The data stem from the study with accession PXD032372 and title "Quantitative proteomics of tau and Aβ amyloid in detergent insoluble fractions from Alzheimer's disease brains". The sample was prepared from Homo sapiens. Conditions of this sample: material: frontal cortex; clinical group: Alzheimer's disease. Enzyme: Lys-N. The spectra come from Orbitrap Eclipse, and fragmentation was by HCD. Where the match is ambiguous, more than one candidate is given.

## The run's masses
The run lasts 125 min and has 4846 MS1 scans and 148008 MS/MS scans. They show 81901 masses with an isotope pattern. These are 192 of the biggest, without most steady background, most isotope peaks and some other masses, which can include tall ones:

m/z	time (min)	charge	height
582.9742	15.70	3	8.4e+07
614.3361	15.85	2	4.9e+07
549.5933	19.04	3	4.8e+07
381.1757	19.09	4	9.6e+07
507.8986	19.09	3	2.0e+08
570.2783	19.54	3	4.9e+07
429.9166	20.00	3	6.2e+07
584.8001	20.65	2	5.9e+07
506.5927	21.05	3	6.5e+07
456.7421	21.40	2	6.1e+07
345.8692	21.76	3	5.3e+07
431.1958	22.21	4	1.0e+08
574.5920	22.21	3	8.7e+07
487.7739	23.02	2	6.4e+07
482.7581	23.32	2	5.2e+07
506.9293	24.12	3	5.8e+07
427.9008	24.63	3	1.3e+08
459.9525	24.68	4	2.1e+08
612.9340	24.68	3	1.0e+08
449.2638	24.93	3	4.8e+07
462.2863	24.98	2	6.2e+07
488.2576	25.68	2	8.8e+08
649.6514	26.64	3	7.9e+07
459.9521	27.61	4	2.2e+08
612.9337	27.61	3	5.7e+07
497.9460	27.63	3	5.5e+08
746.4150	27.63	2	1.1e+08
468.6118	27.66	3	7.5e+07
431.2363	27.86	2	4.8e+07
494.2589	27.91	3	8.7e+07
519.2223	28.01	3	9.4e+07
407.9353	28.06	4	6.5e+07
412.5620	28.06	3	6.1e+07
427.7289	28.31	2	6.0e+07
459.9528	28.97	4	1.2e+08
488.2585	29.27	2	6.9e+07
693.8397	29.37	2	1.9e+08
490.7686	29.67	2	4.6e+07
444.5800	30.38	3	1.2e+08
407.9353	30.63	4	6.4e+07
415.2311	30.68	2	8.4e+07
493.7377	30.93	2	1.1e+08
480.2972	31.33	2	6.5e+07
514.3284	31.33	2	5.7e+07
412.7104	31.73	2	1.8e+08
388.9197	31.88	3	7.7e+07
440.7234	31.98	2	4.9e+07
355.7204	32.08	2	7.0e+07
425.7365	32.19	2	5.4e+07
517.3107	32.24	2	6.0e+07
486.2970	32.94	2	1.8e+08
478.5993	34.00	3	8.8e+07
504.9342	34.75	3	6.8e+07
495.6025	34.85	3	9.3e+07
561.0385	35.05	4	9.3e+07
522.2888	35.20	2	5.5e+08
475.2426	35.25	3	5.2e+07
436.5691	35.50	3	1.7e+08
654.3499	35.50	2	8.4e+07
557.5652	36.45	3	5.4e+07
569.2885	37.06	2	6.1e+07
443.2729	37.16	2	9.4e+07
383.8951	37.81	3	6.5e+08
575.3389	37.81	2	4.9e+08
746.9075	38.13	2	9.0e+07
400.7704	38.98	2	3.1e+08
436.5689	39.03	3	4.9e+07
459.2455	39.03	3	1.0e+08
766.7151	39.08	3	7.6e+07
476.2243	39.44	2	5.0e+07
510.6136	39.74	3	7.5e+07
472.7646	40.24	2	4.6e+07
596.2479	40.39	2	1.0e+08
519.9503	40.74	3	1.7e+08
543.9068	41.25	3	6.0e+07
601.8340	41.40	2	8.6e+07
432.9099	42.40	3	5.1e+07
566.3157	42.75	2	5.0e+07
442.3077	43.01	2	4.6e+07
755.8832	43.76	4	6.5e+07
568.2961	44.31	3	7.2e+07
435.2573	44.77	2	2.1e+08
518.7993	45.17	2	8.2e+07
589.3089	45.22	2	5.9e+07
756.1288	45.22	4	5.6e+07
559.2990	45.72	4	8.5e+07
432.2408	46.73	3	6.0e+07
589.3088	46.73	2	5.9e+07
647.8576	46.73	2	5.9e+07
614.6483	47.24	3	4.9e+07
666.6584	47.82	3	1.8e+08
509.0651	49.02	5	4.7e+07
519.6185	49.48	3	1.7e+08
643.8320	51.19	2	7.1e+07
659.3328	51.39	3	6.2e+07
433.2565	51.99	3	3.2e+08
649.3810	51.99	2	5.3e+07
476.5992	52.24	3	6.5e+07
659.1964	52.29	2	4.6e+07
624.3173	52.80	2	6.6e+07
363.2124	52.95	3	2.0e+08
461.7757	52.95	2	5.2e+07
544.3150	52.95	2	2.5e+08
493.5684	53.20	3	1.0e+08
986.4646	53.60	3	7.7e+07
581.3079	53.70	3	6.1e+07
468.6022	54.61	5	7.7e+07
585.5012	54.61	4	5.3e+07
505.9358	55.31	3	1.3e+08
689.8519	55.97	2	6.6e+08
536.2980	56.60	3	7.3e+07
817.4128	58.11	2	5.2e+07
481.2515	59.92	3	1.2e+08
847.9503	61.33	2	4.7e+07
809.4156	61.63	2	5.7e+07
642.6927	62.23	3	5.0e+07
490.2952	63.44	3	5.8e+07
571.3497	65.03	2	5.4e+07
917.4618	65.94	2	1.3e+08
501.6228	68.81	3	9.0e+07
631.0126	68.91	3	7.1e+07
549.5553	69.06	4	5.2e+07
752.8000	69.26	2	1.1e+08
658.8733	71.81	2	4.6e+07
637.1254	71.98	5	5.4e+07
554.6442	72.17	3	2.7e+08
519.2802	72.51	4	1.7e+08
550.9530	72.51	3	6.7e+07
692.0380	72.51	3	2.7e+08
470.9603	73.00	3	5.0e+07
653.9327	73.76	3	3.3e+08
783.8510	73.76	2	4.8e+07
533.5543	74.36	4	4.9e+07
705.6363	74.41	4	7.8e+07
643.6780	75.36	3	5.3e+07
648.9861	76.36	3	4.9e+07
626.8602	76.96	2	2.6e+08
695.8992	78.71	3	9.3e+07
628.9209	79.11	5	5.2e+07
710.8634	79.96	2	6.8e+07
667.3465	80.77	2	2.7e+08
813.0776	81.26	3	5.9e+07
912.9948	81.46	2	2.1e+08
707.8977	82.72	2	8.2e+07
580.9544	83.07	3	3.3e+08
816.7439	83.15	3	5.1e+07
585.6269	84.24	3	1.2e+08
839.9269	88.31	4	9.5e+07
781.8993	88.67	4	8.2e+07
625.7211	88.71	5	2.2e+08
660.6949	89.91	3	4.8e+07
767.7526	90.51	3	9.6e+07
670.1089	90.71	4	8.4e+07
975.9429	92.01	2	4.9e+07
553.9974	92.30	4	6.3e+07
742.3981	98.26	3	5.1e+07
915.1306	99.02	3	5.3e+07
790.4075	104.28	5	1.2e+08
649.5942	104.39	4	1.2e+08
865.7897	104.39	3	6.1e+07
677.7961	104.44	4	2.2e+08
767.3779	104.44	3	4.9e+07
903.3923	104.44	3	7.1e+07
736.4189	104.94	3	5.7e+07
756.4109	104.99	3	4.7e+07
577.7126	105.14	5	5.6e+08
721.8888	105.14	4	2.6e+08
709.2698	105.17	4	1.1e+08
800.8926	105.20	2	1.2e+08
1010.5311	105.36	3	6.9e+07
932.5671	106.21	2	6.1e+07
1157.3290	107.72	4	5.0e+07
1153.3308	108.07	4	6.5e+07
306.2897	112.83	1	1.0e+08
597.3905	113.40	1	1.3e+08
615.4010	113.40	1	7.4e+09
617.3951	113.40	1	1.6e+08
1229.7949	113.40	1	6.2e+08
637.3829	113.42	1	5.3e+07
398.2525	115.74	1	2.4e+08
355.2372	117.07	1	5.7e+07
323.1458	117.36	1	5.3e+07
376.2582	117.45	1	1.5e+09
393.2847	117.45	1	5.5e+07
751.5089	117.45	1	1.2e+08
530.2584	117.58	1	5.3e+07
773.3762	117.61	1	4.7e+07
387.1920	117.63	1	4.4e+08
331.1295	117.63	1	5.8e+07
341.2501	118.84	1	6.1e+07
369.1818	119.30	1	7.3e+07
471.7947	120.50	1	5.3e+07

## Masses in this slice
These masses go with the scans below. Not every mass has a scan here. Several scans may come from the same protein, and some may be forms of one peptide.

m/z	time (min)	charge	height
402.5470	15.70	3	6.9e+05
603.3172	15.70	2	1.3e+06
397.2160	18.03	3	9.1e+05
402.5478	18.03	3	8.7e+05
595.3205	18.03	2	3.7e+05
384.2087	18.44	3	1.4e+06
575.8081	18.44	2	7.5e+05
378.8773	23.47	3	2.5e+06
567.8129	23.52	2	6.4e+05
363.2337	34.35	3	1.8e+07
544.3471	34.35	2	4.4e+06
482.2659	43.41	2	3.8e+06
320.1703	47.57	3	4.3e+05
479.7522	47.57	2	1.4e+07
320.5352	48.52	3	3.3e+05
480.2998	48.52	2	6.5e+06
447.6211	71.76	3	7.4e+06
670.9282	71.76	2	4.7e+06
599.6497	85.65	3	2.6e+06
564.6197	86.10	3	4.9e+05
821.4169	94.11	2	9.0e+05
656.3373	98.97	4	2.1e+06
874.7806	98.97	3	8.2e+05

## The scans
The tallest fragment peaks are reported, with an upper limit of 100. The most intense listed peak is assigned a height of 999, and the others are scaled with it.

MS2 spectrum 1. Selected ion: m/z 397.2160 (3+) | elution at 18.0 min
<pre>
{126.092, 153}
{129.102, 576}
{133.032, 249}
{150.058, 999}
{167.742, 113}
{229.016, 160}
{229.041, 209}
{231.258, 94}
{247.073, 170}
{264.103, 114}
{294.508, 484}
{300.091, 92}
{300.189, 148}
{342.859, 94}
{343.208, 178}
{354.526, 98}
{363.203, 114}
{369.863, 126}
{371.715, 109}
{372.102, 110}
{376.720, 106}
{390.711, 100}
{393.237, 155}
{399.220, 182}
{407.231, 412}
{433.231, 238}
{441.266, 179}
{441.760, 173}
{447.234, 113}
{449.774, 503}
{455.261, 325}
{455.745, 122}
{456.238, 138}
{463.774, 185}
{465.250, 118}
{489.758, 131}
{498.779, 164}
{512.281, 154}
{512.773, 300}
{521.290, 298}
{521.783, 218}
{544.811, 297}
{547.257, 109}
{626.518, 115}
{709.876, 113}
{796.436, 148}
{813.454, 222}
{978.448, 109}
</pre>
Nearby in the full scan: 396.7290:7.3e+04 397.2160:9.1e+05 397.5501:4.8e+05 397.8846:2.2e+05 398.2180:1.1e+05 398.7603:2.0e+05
Peptide: KEKGGKNAINM
Certainty: probable
Peak labels: 150.058 is y1; 247.073 is y2-NH3; 264.103 is y2; 363.203 is b7-NH3 2+; 371.715 is b7 2+; 407.231 is b8 2+; 455.261 is b9-NH3 2+; 463.774 is b9 2+; 512.281 is b10-NH3 2+; 796.436 is b8-NH3; 813.454 is b8

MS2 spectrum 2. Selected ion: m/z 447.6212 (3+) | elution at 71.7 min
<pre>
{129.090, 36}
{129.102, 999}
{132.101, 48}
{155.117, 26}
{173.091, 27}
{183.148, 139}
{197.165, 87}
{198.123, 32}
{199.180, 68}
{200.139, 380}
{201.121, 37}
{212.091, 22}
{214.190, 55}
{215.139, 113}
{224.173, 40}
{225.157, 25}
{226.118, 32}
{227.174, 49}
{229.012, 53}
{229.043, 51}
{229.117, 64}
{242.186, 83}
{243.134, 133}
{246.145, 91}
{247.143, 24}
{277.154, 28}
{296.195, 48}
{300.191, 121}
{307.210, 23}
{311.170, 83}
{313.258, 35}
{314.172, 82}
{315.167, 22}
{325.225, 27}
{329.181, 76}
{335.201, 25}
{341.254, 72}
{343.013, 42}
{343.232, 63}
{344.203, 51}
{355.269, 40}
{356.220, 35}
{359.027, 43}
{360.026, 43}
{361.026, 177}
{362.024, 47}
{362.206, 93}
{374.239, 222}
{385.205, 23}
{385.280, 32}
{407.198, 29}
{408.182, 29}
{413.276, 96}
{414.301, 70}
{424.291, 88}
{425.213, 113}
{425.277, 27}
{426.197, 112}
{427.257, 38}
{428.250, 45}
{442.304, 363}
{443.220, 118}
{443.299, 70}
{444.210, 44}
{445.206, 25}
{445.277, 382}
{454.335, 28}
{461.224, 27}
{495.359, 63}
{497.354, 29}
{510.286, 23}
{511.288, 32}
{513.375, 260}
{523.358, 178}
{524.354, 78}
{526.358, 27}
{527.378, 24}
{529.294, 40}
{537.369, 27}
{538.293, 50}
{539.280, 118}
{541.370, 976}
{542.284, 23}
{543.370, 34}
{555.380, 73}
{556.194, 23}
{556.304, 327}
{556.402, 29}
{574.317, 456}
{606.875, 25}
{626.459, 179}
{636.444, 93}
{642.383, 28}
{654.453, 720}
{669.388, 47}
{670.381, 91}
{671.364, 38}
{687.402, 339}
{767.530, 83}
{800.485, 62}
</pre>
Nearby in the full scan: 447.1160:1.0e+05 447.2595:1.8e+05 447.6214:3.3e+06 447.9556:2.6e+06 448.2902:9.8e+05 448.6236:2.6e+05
Peptide: KLTVVILEAKNL
Certainty: secure
Peak labels: 132.101 is y1; 199.180 is internal-IL-CO; 200.139 is internal-AK; 201.121 is internal-TV; 214.190 is a2; 215.139 is internal-LT; 224.173 is b2-H2O; 225.157 is b2-NH3; 227.174 is internal-IL; 229.117 is y2-NH3; 242.186 is b2; 243.134 is internal-LE; 246.145 is y2; 300.191 is internal-TVV; 311.170 is internal-EAK-H2O; 314.172 is internal-LEA; 325.225 is b3-H2O; 329.181 is internal-EAK; 335.201 is y6-H2O 2+; 343.232 is b3; 344.203 is y6 2+; 356.220 is internal-ILE; 374.239 is y3; 413.276 is internal-LTVV; 424.291 is b4-H2O; 425.277 is b4-NH3; 427.257 is internal-ILEA; 428.250 is y4-NH3; 442.304 is b4; 443.220 is internal-EAKN; 445.277 is y4; 513.375 is a5; 523.358 is b5-H2O; 541.370 is b5; 556.304 is y5-H2O; 574.317 is y5; 606.875 is y11 2+; 626.459 is a6; 636.444 is b6-H2O; 654.453 is b6; 669.388 is y6-H2O; 670.381 is y6-NH3; 687.402 is y6; 767.530 is b7; 800.485 is y7

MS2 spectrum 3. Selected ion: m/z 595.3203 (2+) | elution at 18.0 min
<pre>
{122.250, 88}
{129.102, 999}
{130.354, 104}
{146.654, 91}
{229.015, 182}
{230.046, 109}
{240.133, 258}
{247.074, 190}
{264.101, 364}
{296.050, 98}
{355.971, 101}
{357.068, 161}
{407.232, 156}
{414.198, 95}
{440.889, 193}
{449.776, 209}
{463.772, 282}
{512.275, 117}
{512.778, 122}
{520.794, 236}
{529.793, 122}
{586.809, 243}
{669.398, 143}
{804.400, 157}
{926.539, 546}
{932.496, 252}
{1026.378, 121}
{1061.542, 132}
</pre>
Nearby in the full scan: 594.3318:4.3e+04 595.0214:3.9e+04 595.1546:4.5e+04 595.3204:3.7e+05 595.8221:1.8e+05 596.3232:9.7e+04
The same neutral mass as scan 1, in a different charge state and at about the same time. The peaks in common include scan 1's b8 2+, b9 2+ and y2.
Peptide: KEKGGKNAINM
Certainty: secure
Peak labels: 240.133 is b2-H2O; 247.074 is y2-NH3; 264.101 is y2; 407.232 is b8 2+; 463.772 is b9 2+; 512.275 is b10-NH3 2+; 512.778 is b10-NH3 2+ isotope; 520.794 is b10 2+; 586.809 is prec-NH3 2+; 804.400 is y8; 926.539 is b9; 932.496 is y9; 1061.542 is y10

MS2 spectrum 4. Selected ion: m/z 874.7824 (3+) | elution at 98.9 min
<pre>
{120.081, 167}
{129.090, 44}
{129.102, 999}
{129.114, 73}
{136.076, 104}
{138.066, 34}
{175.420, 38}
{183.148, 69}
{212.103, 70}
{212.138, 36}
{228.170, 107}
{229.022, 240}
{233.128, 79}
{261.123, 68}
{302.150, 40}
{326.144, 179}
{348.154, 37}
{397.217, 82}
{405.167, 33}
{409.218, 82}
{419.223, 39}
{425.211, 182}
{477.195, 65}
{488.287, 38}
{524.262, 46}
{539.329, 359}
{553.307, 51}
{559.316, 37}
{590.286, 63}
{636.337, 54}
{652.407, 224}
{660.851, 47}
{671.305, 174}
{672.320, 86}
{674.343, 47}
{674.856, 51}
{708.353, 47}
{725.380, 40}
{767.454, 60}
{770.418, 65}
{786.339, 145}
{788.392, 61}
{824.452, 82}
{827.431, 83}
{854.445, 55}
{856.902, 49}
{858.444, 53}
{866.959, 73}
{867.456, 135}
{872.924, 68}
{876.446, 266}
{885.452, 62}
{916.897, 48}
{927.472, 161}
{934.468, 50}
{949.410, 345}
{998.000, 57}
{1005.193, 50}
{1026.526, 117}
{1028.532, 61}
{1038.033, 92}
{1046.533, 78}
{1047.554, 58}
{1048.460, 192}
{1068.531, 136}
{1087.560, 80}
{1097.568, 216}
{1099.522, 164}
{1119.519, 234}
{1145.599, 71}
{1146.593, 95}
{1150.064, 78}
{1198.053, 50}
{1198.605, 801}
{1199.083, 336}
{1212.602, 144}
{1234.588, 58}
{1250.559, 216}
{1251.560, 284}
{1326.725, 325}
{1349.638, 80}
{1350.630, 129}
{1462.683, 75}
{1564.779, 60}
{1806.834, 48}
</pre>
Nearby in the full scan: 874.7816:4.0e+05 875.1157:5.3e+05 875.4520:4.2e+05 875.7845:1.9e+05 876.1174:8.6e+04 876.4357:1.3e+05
Peptide: KVPYSELGGKTLVMAVYDFDRFS
Certainty: secure
Peak labels: 120.081 is F immonium; 129.114 is R immonium; 136.076 is Y immonium; 228.170 is b2; 409.218 is y3; 488.287 is b4; 671.305 is y5; 786.339 is y6; 949.410 is y7; 1048.460 is y8; 1119.519 is y9; 1250.559 is y10; 1251.560 is y10 isotope; 1349.638 is y11; 1350.630 is y11 isotope; 1462.683 is y12

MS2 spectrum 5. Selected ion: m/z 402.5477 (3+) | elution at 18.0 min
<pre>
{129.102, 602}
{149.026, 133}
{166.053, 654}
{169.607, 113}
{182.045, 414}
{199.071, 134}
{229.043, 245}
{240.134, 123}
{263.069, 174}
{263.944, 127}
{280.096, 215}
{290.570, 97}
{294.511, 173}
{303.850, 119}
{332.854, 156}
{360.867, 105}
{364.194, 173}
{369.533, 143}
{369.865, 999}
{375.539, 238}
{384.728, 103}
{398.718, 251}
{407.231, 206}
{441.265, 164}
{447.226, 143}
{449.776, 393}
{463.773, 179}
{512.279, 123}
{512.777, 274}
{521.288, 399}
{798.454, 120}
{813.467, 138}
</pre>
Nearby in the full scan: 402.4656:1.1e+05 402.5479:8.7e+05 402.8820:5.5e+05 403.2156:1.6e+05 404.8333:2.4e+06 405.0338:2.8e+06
Compared with scan 1, this peptide measures about 16.00 Da heavier. Recurring here: that scan's b8, b8 2+ and b9 2+. Moved by the same mass: that scan's y1 to 166.053, y2 to 280.096.
Peptide: KEKGGKNAINM[Oxidation]
Certainty: probable
Peak labels: 166.053 is y1; 240.134 is b2-H2O; 263.069 is y2-NH3; 280.096 is y2; 398.718 is b8-NH3 2+; 407.231 is b8 2+; 463.773 is b9 2+; 512.279 is b10-NH3 2+; 813.467 is b8

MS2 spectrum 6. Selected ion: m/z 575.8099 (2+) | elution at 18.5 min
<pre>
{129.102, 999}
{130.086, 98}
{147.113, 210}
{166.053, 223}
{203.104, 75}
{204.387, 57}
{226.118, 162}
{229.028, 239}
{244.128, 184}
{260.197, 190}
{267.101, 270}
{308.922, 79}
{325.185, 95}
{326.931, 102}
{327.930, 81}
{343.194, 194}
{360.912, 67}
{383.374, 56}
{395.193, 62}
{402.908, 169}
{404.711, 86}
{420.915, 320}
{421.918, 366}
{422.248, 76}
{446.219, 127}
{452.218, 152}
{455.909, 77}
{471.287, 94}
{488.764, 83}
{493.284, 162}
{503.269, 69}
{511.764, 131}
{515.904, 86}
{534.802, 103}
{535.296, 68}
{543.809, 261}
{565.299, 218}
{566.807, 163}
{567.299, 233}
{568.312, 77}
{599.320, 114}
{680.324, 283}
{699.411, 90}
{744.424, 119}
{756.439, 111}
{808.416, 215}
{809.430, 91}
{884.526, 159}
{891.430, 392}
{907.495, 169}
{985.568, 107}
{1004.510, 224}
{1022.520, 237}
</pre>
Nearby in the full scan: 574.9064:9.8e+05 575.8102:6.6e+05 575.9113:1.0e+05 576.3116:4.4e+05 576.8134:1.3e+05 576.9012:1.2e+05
Peptide: KDVKDLGKTM[Oxidation]
Certainty: secure
Peak labels: 166.053 is y1; 203.104 is y2-CH4SO; 226.118 is b2-H2O; 244.128 is b2; 267.101 is y2; 325.185 is b3-H2O; 343.194 is b3; 395.193 is y3; 404.711 is y7 2+; 452.218 is y4; 471.287 is b4; 493.284 is b9 2+; 511.764 is y9 2+; 543.809 is prec-CH4SO 2+; 565.299 is y5; 566.807 is prec-H2O 2+; 567.299 is prec-NH3 2+; 568.312 is b5-H2O; 680.324 is y6; 699.411 is b6; 744.424 is y7-CH4SO; 756.439 is b7; 808.416 is y7; 884.526 is b8; 907.495 is y8; 985.568 is b9; 1004.510 is y9-H2O; 1022.520 is y9

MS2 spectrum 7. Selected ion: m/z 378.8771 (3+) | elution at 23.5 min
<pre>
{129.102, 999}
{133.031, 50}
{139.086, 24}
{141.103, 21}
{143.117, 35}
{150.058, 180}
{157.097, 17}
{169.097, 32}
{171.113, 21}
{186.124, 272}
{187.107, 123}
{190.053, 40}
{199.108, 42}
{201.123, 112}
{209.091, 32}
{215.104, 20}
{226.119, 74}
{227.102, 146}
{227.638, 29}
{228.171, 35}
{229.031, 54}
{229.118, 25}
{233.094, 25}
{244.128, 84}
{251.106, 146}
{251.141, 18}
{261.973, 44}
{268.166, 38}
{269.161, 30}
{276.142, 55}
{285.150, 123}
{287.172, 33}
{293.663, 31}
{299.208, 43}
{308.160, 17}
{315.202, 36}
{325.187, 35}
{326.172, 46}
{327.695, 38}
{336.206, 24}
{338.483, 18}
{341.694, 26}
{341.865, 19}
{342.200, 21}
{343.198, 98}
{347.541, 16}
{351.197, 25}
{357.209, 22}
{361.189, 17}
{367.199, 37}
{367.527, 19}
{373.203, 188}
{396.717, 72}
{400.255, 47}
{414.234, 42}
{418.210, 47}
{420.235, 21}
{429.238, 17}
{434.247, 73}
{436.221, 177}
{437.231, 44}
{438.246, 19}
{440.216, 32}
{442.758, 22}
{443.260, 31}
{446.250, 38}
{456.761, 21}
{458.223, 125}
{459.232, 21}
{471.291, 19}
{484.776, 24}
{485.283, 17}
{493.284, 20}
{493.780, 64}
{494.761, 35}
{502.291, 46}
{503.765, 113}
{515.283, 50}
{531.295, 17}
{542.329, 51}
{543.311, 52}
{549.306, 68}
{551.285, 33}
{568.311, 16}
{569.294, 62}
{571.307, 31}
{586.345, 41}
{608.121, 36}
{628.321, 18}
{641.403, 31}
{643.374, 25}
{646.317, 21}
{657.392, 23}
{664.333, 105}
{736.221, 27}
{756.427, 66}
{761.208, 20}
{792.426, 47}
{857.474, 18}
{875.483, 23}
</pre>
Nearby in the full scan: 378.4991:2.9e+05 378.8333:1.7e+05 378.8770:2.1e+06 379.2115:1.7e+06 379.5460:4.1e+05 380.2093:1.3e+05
Against scan 6, this peptide measures about 16.00 Da lighter. Recurring here: scan 6's b2, b3, b4, b7 and b9 2+. Shifted by that mass: that scan's y1 to 150.058, y2 to 251.106, y4 to 436.221, y5 to 549.306, y6 to 664.333.
Peptide: KDVKDLGKTM
Certainty: secure
Peak labels: 150.058 is y1; 226.119 is b2-H2O; 227.102 is b2-NH3; 227.638 is b4-NH3 2+; 233.094 is y2-H2O; 244.128 is b2; 251.106 is y2; 269.161 is internal-GKT-H2O; 285.150 is b5-NH3 2+; 287.172 is internal-GKT; 293.663 is b5 2+; 299.208 is internal-LGK; 315.202 is a3; 325.187 is b3-H2O; 326.172 is b3-NH3; 341.694 is b6-NH3 2+; 343.198 is b3; 361.189 is y3-H2O; 373.203 is prec-NH3 3+; 396.717 is y7 2+; 400.255 is internal-LGKT; 414.234 is internal-KDLG; 418.210 is y4-H2O; 434.247 is b8-NH3 2+; 436.221 is y4; 442.758 is b8 2+; 446.250 is y8 2+; 458.223 is internal-DVKD; 471.291 is b4; 484.776 is b9-NH3 2+; 493.284 is b9 2+; 494.761 is y9-H2O 2+; 503.765 is y9 2+; 531.295 is y5-H2O; 549.306 is y5; 568.311 is b5-H2O; 569.294 is b5-NH3; 646.317 is y6-H2O; 664.333 is y6; 756.427 is b7; 792.426 is y7

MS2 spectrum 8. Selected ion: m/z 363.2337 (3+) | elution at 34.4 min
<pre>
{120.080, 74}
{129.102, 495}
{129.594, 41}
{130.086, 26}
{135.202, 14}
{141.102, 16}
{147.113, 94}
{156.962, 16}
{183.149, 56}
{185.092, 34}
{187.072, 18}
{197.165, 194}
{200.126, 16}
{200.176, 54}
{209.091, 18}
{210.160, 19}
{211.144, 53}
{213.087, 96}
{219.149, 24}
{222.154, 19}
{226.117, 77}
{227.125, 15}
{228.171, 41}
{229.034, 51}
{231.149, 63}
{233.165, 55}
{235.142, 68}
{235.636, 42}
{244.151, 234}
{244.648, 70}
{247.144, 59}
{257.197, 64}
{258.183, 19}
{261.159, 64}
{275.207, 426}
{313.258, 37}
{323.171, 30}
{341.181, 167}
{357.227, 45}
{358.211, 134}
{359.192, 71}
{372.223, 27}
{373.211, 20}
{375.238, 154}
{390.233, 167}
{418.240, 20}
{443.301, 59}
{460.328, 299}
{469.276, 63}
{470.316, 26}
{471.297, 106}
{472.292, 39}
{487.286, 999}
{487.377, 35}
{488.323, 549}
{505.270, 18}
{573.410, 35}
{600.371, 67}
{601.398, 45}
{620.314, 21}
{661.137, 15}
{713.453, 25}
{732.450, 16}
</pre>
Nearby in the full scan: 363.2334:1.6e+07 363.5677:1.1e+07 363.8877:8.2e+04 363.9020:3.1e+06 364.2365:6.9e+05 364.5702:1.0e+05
Peptide: KVFLLPDKK
Certainty: secure
Peak labels: 120.080 is F immonium; 129.102 is y1-H2O; 129.594 is y2-NH3 2+; 130.086 is y1-NH3; 147.113 is y1; 185.092 is internal-PD-CO; 200.176 is a2; 210.160 is b2-H2O; 211.144 is b2-NH3; 213.087 is internal-PD; 219.149 is internal-VF-CO; 228.171 is b2; 233.165 is internal-FL-CO; 235.142 is y4-H2O 2+; 235.636 is y4-NH3 2+; 244.151 is y4 2+; 247.144 is internal-VF; 257.197 is y2-H2O; 258.183 is y2-NH3; 261.159 is internal-FL; 275.207 is y2; 341.181 is internal-PDK; 357.227 is y6 2+; 358.211 is b3-NH3; 372.223 is y3-H2O; 373.211 is y3-NH3; 375.238 is b3; 390.233 is y3; 460.328 is a4; 469.276 is y4-H2O; 470.316 is b4-H2O; 471.297 is b8 2+; 487.286 is y4; 488.323 is b4; 573.410 is a5; 600.371 is y5; 601.398 is b5; 713.453 is y6

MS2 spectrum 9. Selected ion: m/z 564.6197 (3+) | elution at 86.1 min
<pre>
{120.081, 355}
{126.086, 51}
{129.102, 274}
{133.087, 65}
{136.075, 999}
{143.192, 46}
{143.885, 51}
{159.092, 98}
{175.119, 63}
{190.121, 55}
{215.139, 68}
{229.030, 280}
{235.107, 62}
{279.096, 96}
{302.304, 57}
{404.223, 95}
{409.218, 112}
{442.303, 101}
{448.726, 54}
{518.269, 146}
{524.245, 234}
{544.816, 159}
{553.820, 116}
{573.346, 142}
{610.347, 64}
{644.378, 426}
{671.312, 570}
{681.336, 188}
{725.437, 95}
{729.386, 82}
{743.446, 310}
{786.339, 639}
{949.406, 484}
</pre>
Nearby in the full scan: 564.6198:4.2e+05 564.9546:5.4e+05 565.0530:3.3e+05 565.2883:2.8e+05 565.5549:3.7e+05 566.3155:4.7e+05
Against scan 4, this peptide measures about 930.49 Da lighter. The peaks in common include that scan's y3, y5, y6 and y7.
Peptide: KTLVMAVYDFDRFS
Certainty: secure
Peak labels: 120.081 is F immonium; 136.075 is Y immonium; 215.139 is internal-TL; 235.107 is y2-H2O; 279.096 is internal-YD; 409.218 is y3; 442.303 is b4; 524.245 is y4; 573.346 is b5; 644.378 is b6; 671.312 is y5; 725.437 is b7-H2O; 743.446 is b7; 786.339 is y6; 949.406 is y7

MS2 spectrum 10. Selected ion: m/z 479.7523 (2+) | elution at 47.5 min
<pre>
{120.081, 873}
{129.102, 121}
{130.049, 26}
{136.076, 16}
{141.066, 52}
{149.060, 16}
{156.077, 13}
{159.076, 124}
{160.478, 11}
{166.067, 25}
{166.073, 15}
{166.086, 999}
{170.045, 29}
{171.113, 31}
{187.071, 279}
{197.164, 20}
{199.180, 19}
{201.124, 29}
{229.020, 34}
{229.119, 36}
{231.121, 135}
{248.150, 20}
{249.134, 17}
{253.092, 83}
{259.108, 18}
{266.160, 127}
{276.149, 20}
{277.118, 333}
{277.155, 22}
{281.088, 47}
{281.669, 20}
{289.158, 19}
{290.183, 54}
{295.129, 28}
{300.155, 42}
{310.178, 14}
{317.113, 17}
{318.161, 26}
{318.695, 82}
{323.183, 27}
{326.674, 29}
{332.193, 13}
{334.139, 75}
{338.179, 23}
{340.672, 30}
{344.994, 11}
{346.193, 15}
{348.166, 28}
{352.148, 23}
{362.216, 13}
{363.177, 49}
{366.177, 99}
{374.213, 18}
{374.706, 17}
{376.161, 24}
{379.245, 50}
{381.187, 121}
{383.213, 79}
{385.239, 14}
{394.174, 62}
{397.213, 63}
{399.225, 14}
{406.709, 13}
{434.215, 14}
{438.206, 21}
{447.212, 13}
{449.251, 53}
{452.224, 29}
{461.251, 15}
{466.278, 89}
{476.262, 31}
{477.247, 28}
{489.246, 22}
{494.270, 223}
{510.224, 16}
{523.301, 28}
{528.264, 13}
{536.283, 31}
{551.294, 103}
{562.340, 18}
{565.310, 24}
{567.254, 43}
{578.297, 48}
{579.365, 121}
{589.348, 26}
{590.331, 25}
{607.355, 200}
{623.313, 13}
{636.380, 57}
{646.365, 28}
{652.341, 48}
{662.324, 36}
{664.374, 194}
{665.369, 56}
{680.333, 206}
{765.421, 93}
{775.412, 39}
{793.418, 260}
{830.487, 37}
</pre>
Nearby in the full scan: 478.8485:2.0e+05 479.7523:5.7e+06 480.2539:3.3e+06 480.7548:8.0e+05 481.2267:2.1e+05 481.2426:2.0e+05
Peptide: KHDIIGEF
Certainty: secure
Peak labels: 120.081 is F immonium; 159.076 is internal-GE-CO; 166.086 is y1; 171.113 is internal-IG; 187.071 is internal-GE; 201.124 is internal-DI-CO; 229.119 is internal-DI; 248.150 is b2-H2O; 249.134 is b2-NH3; 253.092 is internal-HD; 266.160 is b2; 277.118 is y2-H2O; 295.129 is y2; 300.155 is internal-IGE; 334.139 is y3-H2O; 352.148 is y3; 363.177 is b3-H2O; 366.177 is internal-HDI; 381.187 is b3; 397.213 is b7 2+; 399.225 is internal-DIIG; 466.278 is a4; 476.262 is b4-H2O; 477.247 is b4-NH3; 494.270 is b4; 589.348 is b5-H2O; 590.331 is b5-NH3; 607.355 is b5; 636.380 is a6; 646.365 is b6-H2O; 664.374 is b6; 765.421 is a7; 775.412 is b7-H2O; 793.418 is b7

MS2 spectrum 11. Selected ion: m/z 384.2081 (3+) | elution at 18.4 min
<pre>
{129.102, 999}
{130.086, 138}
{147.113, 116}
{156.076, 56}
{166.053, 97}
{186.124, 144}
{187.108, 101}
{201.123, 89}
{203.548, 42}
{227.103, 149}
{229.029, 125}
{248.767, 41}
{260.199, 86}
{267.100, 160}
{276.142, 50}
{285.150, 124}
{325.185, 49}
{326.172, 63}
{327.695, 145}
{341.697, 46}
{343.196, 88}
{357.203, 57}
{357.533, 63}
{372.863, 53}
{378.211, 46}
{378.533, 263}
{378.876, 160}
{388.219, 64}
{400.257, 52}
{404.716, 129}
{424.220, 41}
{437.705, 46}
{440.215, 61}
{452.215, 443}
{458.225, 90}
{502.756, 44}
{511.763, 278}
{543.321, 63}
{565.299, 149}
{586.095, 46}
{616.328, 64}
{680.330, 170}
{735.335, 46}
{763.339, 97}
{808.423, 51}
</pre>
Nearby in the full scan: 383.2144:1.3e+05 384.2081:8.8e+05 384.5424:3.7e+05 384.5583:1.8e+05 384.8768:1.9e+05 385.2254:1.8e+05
The same neutral mass as scan 6, at another charge and at about the same time. Shared peaks include that scan's y1, y2, y4, y5, y6, y7, y7 2+ and y9 2+.
Peptide: KDVKDLGKTM[Oxidation]
Certainty: secure
Peak labels: 166.053 is y1; 186.124 is internal-GK; 227.103 is b2-NH3; 267.100 is y2; 285.150 is b5-NH3 2+; 325.185 is b3-H2O; 326.172 is b3-NH3; 341.697 is b6-NH3 2+; 343.196 is b3; 378.211 is prec-H2O 3+; 378.533 is prec-NH3 3+; 388.219 is y4-CH4SO; 400.257 is internal-LGKT; 404.716 is y7 2+; 452.215 is y4; 458.225 is internal-DVKD; 502.756 is y9-H2O 2+; 511.763 is y9 2+; 565.299 is y5; 616.328 is y6-CH4SO; 680.330 is y6; 808.423 is y7

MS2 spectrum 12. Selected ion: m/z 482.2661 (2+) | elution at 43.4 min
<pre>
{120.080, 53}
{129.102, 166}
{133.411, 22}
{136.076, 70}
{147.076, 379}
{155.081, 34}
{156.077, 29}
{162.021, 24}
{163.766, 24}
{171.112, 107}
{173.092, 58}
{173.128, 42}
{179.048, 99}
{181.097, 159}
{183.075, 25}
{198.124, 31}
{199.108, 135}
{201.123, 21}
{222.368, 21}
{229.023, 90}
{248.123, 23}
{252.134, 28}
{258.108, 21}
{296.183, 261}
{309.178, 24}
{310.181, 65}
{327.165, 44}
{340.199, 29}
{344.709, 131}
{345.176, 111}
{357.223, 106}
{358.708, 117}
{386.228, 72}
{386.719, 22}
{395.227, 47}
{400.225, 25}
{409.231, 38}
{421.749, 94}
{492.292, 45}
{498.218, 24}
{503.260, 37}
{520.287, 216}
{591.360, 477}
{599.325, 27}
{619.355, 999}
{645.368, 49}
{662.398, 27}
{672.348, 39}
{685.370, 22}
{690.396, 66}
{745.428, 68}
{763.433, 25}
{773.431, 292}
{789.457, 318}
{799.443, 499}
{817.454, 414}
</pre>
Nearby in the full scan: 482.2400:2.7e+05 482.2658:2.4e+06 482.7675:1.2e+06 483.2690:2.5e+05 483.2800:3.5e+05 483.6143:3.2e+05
Peptide: SLRYVPTAG
Certainty: secure
Peak labels: 136.076 is Y immonium; 147.076 is y2; 155.081 is internal-TA-H2O; 171.112 is internal-PT-CO; 173.092 is internal-TA; 173.128 is a2; 181.097 is internal-PT-H2O; 199.108 is internal-PT; 201.123 is b2; 248.123 is y3; 252.134 is b4-NH3 2+; 310.181 is b5 2+; 327.165 is y4-H2O; 340.199 is b3-NH3; 345.176 is y4; 357.223 is b3; 358.708 is b6 2+; 400.225 is b7-H2O 2+; 409.231 is b7 2+; 492.292 is a4; 503.260 is b4-NH3; 520.287 is b4; 591.360 is a5; 619.355 is b5; 789.457 is a7; 799.443 is b7-H2O; 817.454 is b7

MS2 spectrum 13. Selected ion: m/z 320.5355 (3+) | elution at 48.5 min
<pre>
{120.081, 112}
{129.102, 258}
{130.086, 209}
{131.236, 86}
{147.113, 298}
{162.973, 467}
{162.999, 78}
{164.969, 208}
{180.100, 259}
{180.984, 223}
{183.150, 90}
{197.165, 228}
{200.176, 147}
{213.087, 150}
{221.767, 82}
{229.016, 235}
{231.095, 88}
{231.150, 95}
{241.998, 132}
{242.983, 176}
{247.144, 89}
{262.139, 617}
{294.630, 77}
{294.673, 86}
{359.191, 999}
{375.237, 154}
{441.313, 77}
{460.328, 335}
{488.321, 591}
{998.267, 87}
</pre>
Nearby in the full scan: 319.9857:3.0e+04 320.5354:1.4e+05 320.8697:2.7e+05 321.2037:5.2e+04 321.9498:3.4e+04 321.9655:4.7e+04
Compared with scan 8, this peptide measures about 128.09 Da lighter. The peaks in common include that scan's b3, b4 and y1. Moved by the same mass, divided by the ion's charge: that scan's y3 to 262.139 (y2 here), y4 to 359.191 (y3 here), y4 2+ to 180.100 (y3 2+ here).
Peptide: KVFLLPDK
Certainty: secure
Peak labels: 120.081 is F immonium; 129.102 is y1-H2O; 130.086 is y1-NH3; 147.113 is y1; 180.100 is y3 2+; 200.176 is a2; 213.087 is internal-PD; 247.144 is internal-VF; 262.139 is y2; 359.191 is y3; 375.237 is b3; 460.328 is a4; 488.321 is b4

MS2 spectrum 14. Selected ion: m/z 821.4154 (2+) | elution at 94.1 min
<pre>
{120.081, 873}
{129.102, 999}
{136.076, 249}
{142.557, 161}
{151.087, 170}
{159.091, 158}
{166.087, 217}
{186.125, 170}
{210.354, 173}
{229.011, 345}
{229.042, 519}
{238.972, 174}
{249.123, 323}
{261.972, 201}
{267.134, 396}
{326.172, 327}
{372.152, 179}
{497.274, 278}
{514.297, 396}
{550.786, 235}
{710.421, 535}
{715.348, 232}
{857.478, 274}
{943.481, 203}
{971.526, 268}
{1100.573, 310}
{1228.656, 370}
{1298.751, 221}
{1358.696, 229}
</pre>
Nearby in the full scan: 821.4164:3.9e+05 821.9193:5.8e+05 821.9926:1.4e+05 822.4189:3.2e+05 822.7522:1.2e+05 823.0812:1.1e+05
Peptide: [Carbamidomethyl]-KTLNPVFNEQFTF
Certainty: favoured
Other candidates: K[Carbamidomethyl]TLNPVFNEQFTF - outside chance
Positional isomers that this scan does not fully resolve.
Peak labels under the best match: 120.081 is F immonium; 166.087 is y1; 186.125 is b1; 249.123 is y2-H2O; 267.134 is y2; 372.152 is internal-NEQ; 497.274 is b4-NH3; 514.297 is b4; 550.786 is b9 2+; 710.421 is b6; 857.478 is b7; 971.526 is b8; 1100.573 is b9; 1228.656 is b10; 1358.696 is b11-NH3

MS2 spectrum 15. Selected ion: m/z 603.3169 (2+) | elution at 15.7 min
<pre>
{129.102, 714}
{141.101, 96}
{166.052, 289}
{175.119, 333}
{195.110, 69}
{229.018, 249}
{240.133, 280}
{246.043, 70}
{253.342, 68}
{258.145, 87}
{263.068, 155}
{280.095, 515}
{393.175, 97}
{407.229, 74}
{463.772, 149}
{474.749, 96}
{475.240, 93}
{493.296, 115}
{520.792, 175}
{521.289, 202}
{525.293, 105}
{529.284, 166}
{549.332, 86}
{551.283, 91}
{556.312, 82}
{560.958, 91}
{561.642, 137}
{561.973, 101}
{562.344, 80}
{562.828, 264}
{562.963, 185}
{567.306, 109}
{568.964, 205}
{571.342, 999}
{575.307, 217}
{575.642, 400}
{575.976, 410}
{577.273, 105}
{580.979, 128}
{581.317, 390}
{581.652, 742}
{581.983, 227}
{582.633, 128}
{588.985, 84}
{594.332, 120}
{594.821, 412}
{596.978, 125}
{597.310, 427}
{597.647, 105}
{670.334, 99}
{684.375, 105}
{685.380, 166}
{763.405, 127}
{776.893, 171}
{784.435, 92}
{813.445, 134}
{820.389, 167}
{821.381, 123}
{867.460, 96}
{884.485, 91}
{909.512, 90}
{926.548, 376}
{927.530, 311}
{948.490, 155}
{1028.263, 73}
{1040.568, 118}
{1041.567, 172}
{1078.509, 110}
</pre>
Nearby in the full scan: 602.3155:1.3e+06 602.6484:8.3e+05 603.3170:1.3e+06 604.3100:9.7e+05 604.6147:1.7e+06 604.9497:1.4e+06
Same neutral mass as scan 5, in a different charge state, but 2 min earlier. Shared peaks include that scan's b8 2+, b9 2+, y1 and y2.
Peptide: KEKGGKNAINM[Oxidation]
Certainty: secure
Peak labels: 166.052 is y1; 240.133 is b2-H2O; 258.145 is b2; 263.068 is y2-NH3; 280.095 is y2; 393.175 is y3; 407.229 is b8 2+; 463.772 is b9 2+; 474.749 is y9 2+; 520.792 is b10 2+; 521.289 is b10 2+ isotope; 813.445 is b8; 820.389 is y8; 884.485 is y9-CH4SO; 909.512 is b9-NH3; 926.548 is b9; 948.490 is y9; 1040.568 is b10

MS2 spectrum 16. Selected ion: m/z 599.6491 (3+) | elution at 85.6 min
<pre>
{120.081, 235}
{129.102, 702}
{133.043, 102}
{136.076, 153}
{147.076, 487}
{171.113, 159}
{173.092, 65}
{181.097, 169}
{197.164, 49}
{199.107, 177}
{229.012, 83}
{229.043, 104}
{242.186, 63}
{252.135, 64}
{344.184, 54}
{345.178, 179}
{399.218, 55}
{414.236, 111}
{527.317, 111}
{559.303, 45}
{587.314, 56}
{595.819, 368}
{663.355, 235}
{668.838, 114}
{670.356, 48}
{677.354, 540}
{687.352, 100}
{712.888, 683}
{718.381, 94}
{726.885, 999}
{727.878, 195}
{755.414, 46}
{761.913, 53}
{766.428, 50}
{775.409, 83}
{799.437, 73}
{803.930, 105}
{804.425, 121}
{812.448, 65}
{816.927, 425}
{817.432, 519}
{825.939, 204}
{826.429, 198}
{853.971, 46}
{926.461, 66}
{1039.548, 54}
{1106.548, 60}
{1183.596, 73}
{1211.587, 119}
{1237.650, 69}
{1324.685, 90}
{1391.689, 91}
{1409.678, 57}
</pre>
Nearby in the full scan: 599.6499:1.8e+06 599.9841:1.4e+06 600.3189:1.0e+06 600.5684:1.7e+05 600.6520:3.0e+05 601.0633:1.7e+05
Compared with scan 12, the neutral mass is about 833.41 Da heavier. Recurring here: that scan's y2 and y4. Shifted by that mass, divided by the ion's charge: that scan's b5 2+ to 726.885 (b12 2+ here), b6 2+ to 775.409 (b13 2+ here), b7 2+ to 825.939 (b14 2+ here).
Peptide: KLGDIC[Carbamidomethyl]FSLRYVPTAG
Certainty: secure
Peak labels: 120.081 is F immonium; 133.043 is C(cam) immonium; 136.076 is Y immonium; 147.076 is y2; 171.113 is internal-LG; 173.092 is internal-TA; 199.107 is b4-NH3 2+; 242.186 is b2; 344.184 is b6 2+; 345.178 is y4; 414.236 is b4; 527.317 is b5; 587.314 is b10-NH3 2+; 595.819 is b10 2+; 668.838 is b11-NH3 2+; 677.354 is b11 2+; 687.352 is b6; 718.381 is b12-NH3 2+; 726.885 is b12 2+; 775.409 is b13 2+; 816.927 is b14-H2O 2+; 817.432 is b14-NH3 2+; 825.939 is b14 2+

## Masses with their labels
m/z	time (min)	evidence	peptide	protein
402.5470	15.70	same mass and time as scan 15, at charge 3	KEKGGKNAINM[Oxidation]	SYT1
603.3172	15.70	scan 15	KEKGGKNAINM[Oxidation]	SYT1
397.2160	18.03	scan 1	KEKGGKNAINM	SYT1
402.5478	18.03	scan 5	KEKGGKNAINM[Oxidation]	SYT1
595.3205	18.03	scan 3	KEKGGKNAINM	SYT1
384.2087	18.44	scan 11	KDVKDLGKTM[Oxidation]	SYT1
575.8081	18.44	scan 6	KDVKDLGKTM[Oxidation]	SYT1
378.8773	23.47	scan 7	KDVKDLGKTM	SYT1
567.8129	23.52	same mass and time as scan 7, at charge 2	KDVKDLGKTM	SYT1
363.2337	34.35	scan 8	KVFLLPDKK	SYT1 (or a close relative)
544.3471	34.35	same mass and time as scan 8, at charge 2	KVFLLPDKK	SYT1 (or a close relative)
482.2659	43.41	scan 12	SLRYVPTAG	SYT1 (or a close relative)
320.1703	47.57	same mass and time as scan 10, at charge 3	KHDIIGEF	SYT1
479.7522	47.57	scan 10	KHDIIGEF	SYT1
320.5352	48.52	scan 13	KVFLLPDK	SYT1 (or a close relative)
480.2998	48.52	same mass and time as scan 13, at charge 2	KVFLLPDK	SYT1 (or a close relative)
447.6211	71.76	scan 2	KLTVVILEAKNL	SYT1
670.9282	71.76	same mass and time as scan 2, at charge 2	KLTVVILEAKNL	SYT1
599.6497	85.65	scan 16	KLGDIC[Carbamidomethyl]FSLRYVPTAG	SYT1 (or a close relative)
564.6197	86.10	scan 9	KTLVMAVYDFDRFS	SYT1
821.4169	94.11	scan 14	[Carbamidomethyl]-KTLNPVFNEQFTF (site uncertain)	SYT1
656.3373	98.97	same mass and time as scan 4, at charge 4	KVPYSELGGKTLVMAVYDFDRFS	SYT1
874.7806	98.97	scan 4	KVPYSELGGKTLVMAVYDFDRFS	SYT1

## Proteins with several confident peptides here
- Scans 1, 2, 3, 4, 5, 6, 7, 8, 9, 10, 11, 12, 13, 14, 15 and 16: 11 peptides of Synaptotagmin-1 (SYT1, P21579). These scans cover residues 94-114, 183-191, 201-244 and 273-300 of its 422 residues. 4 of the peptides could also come from a close relative.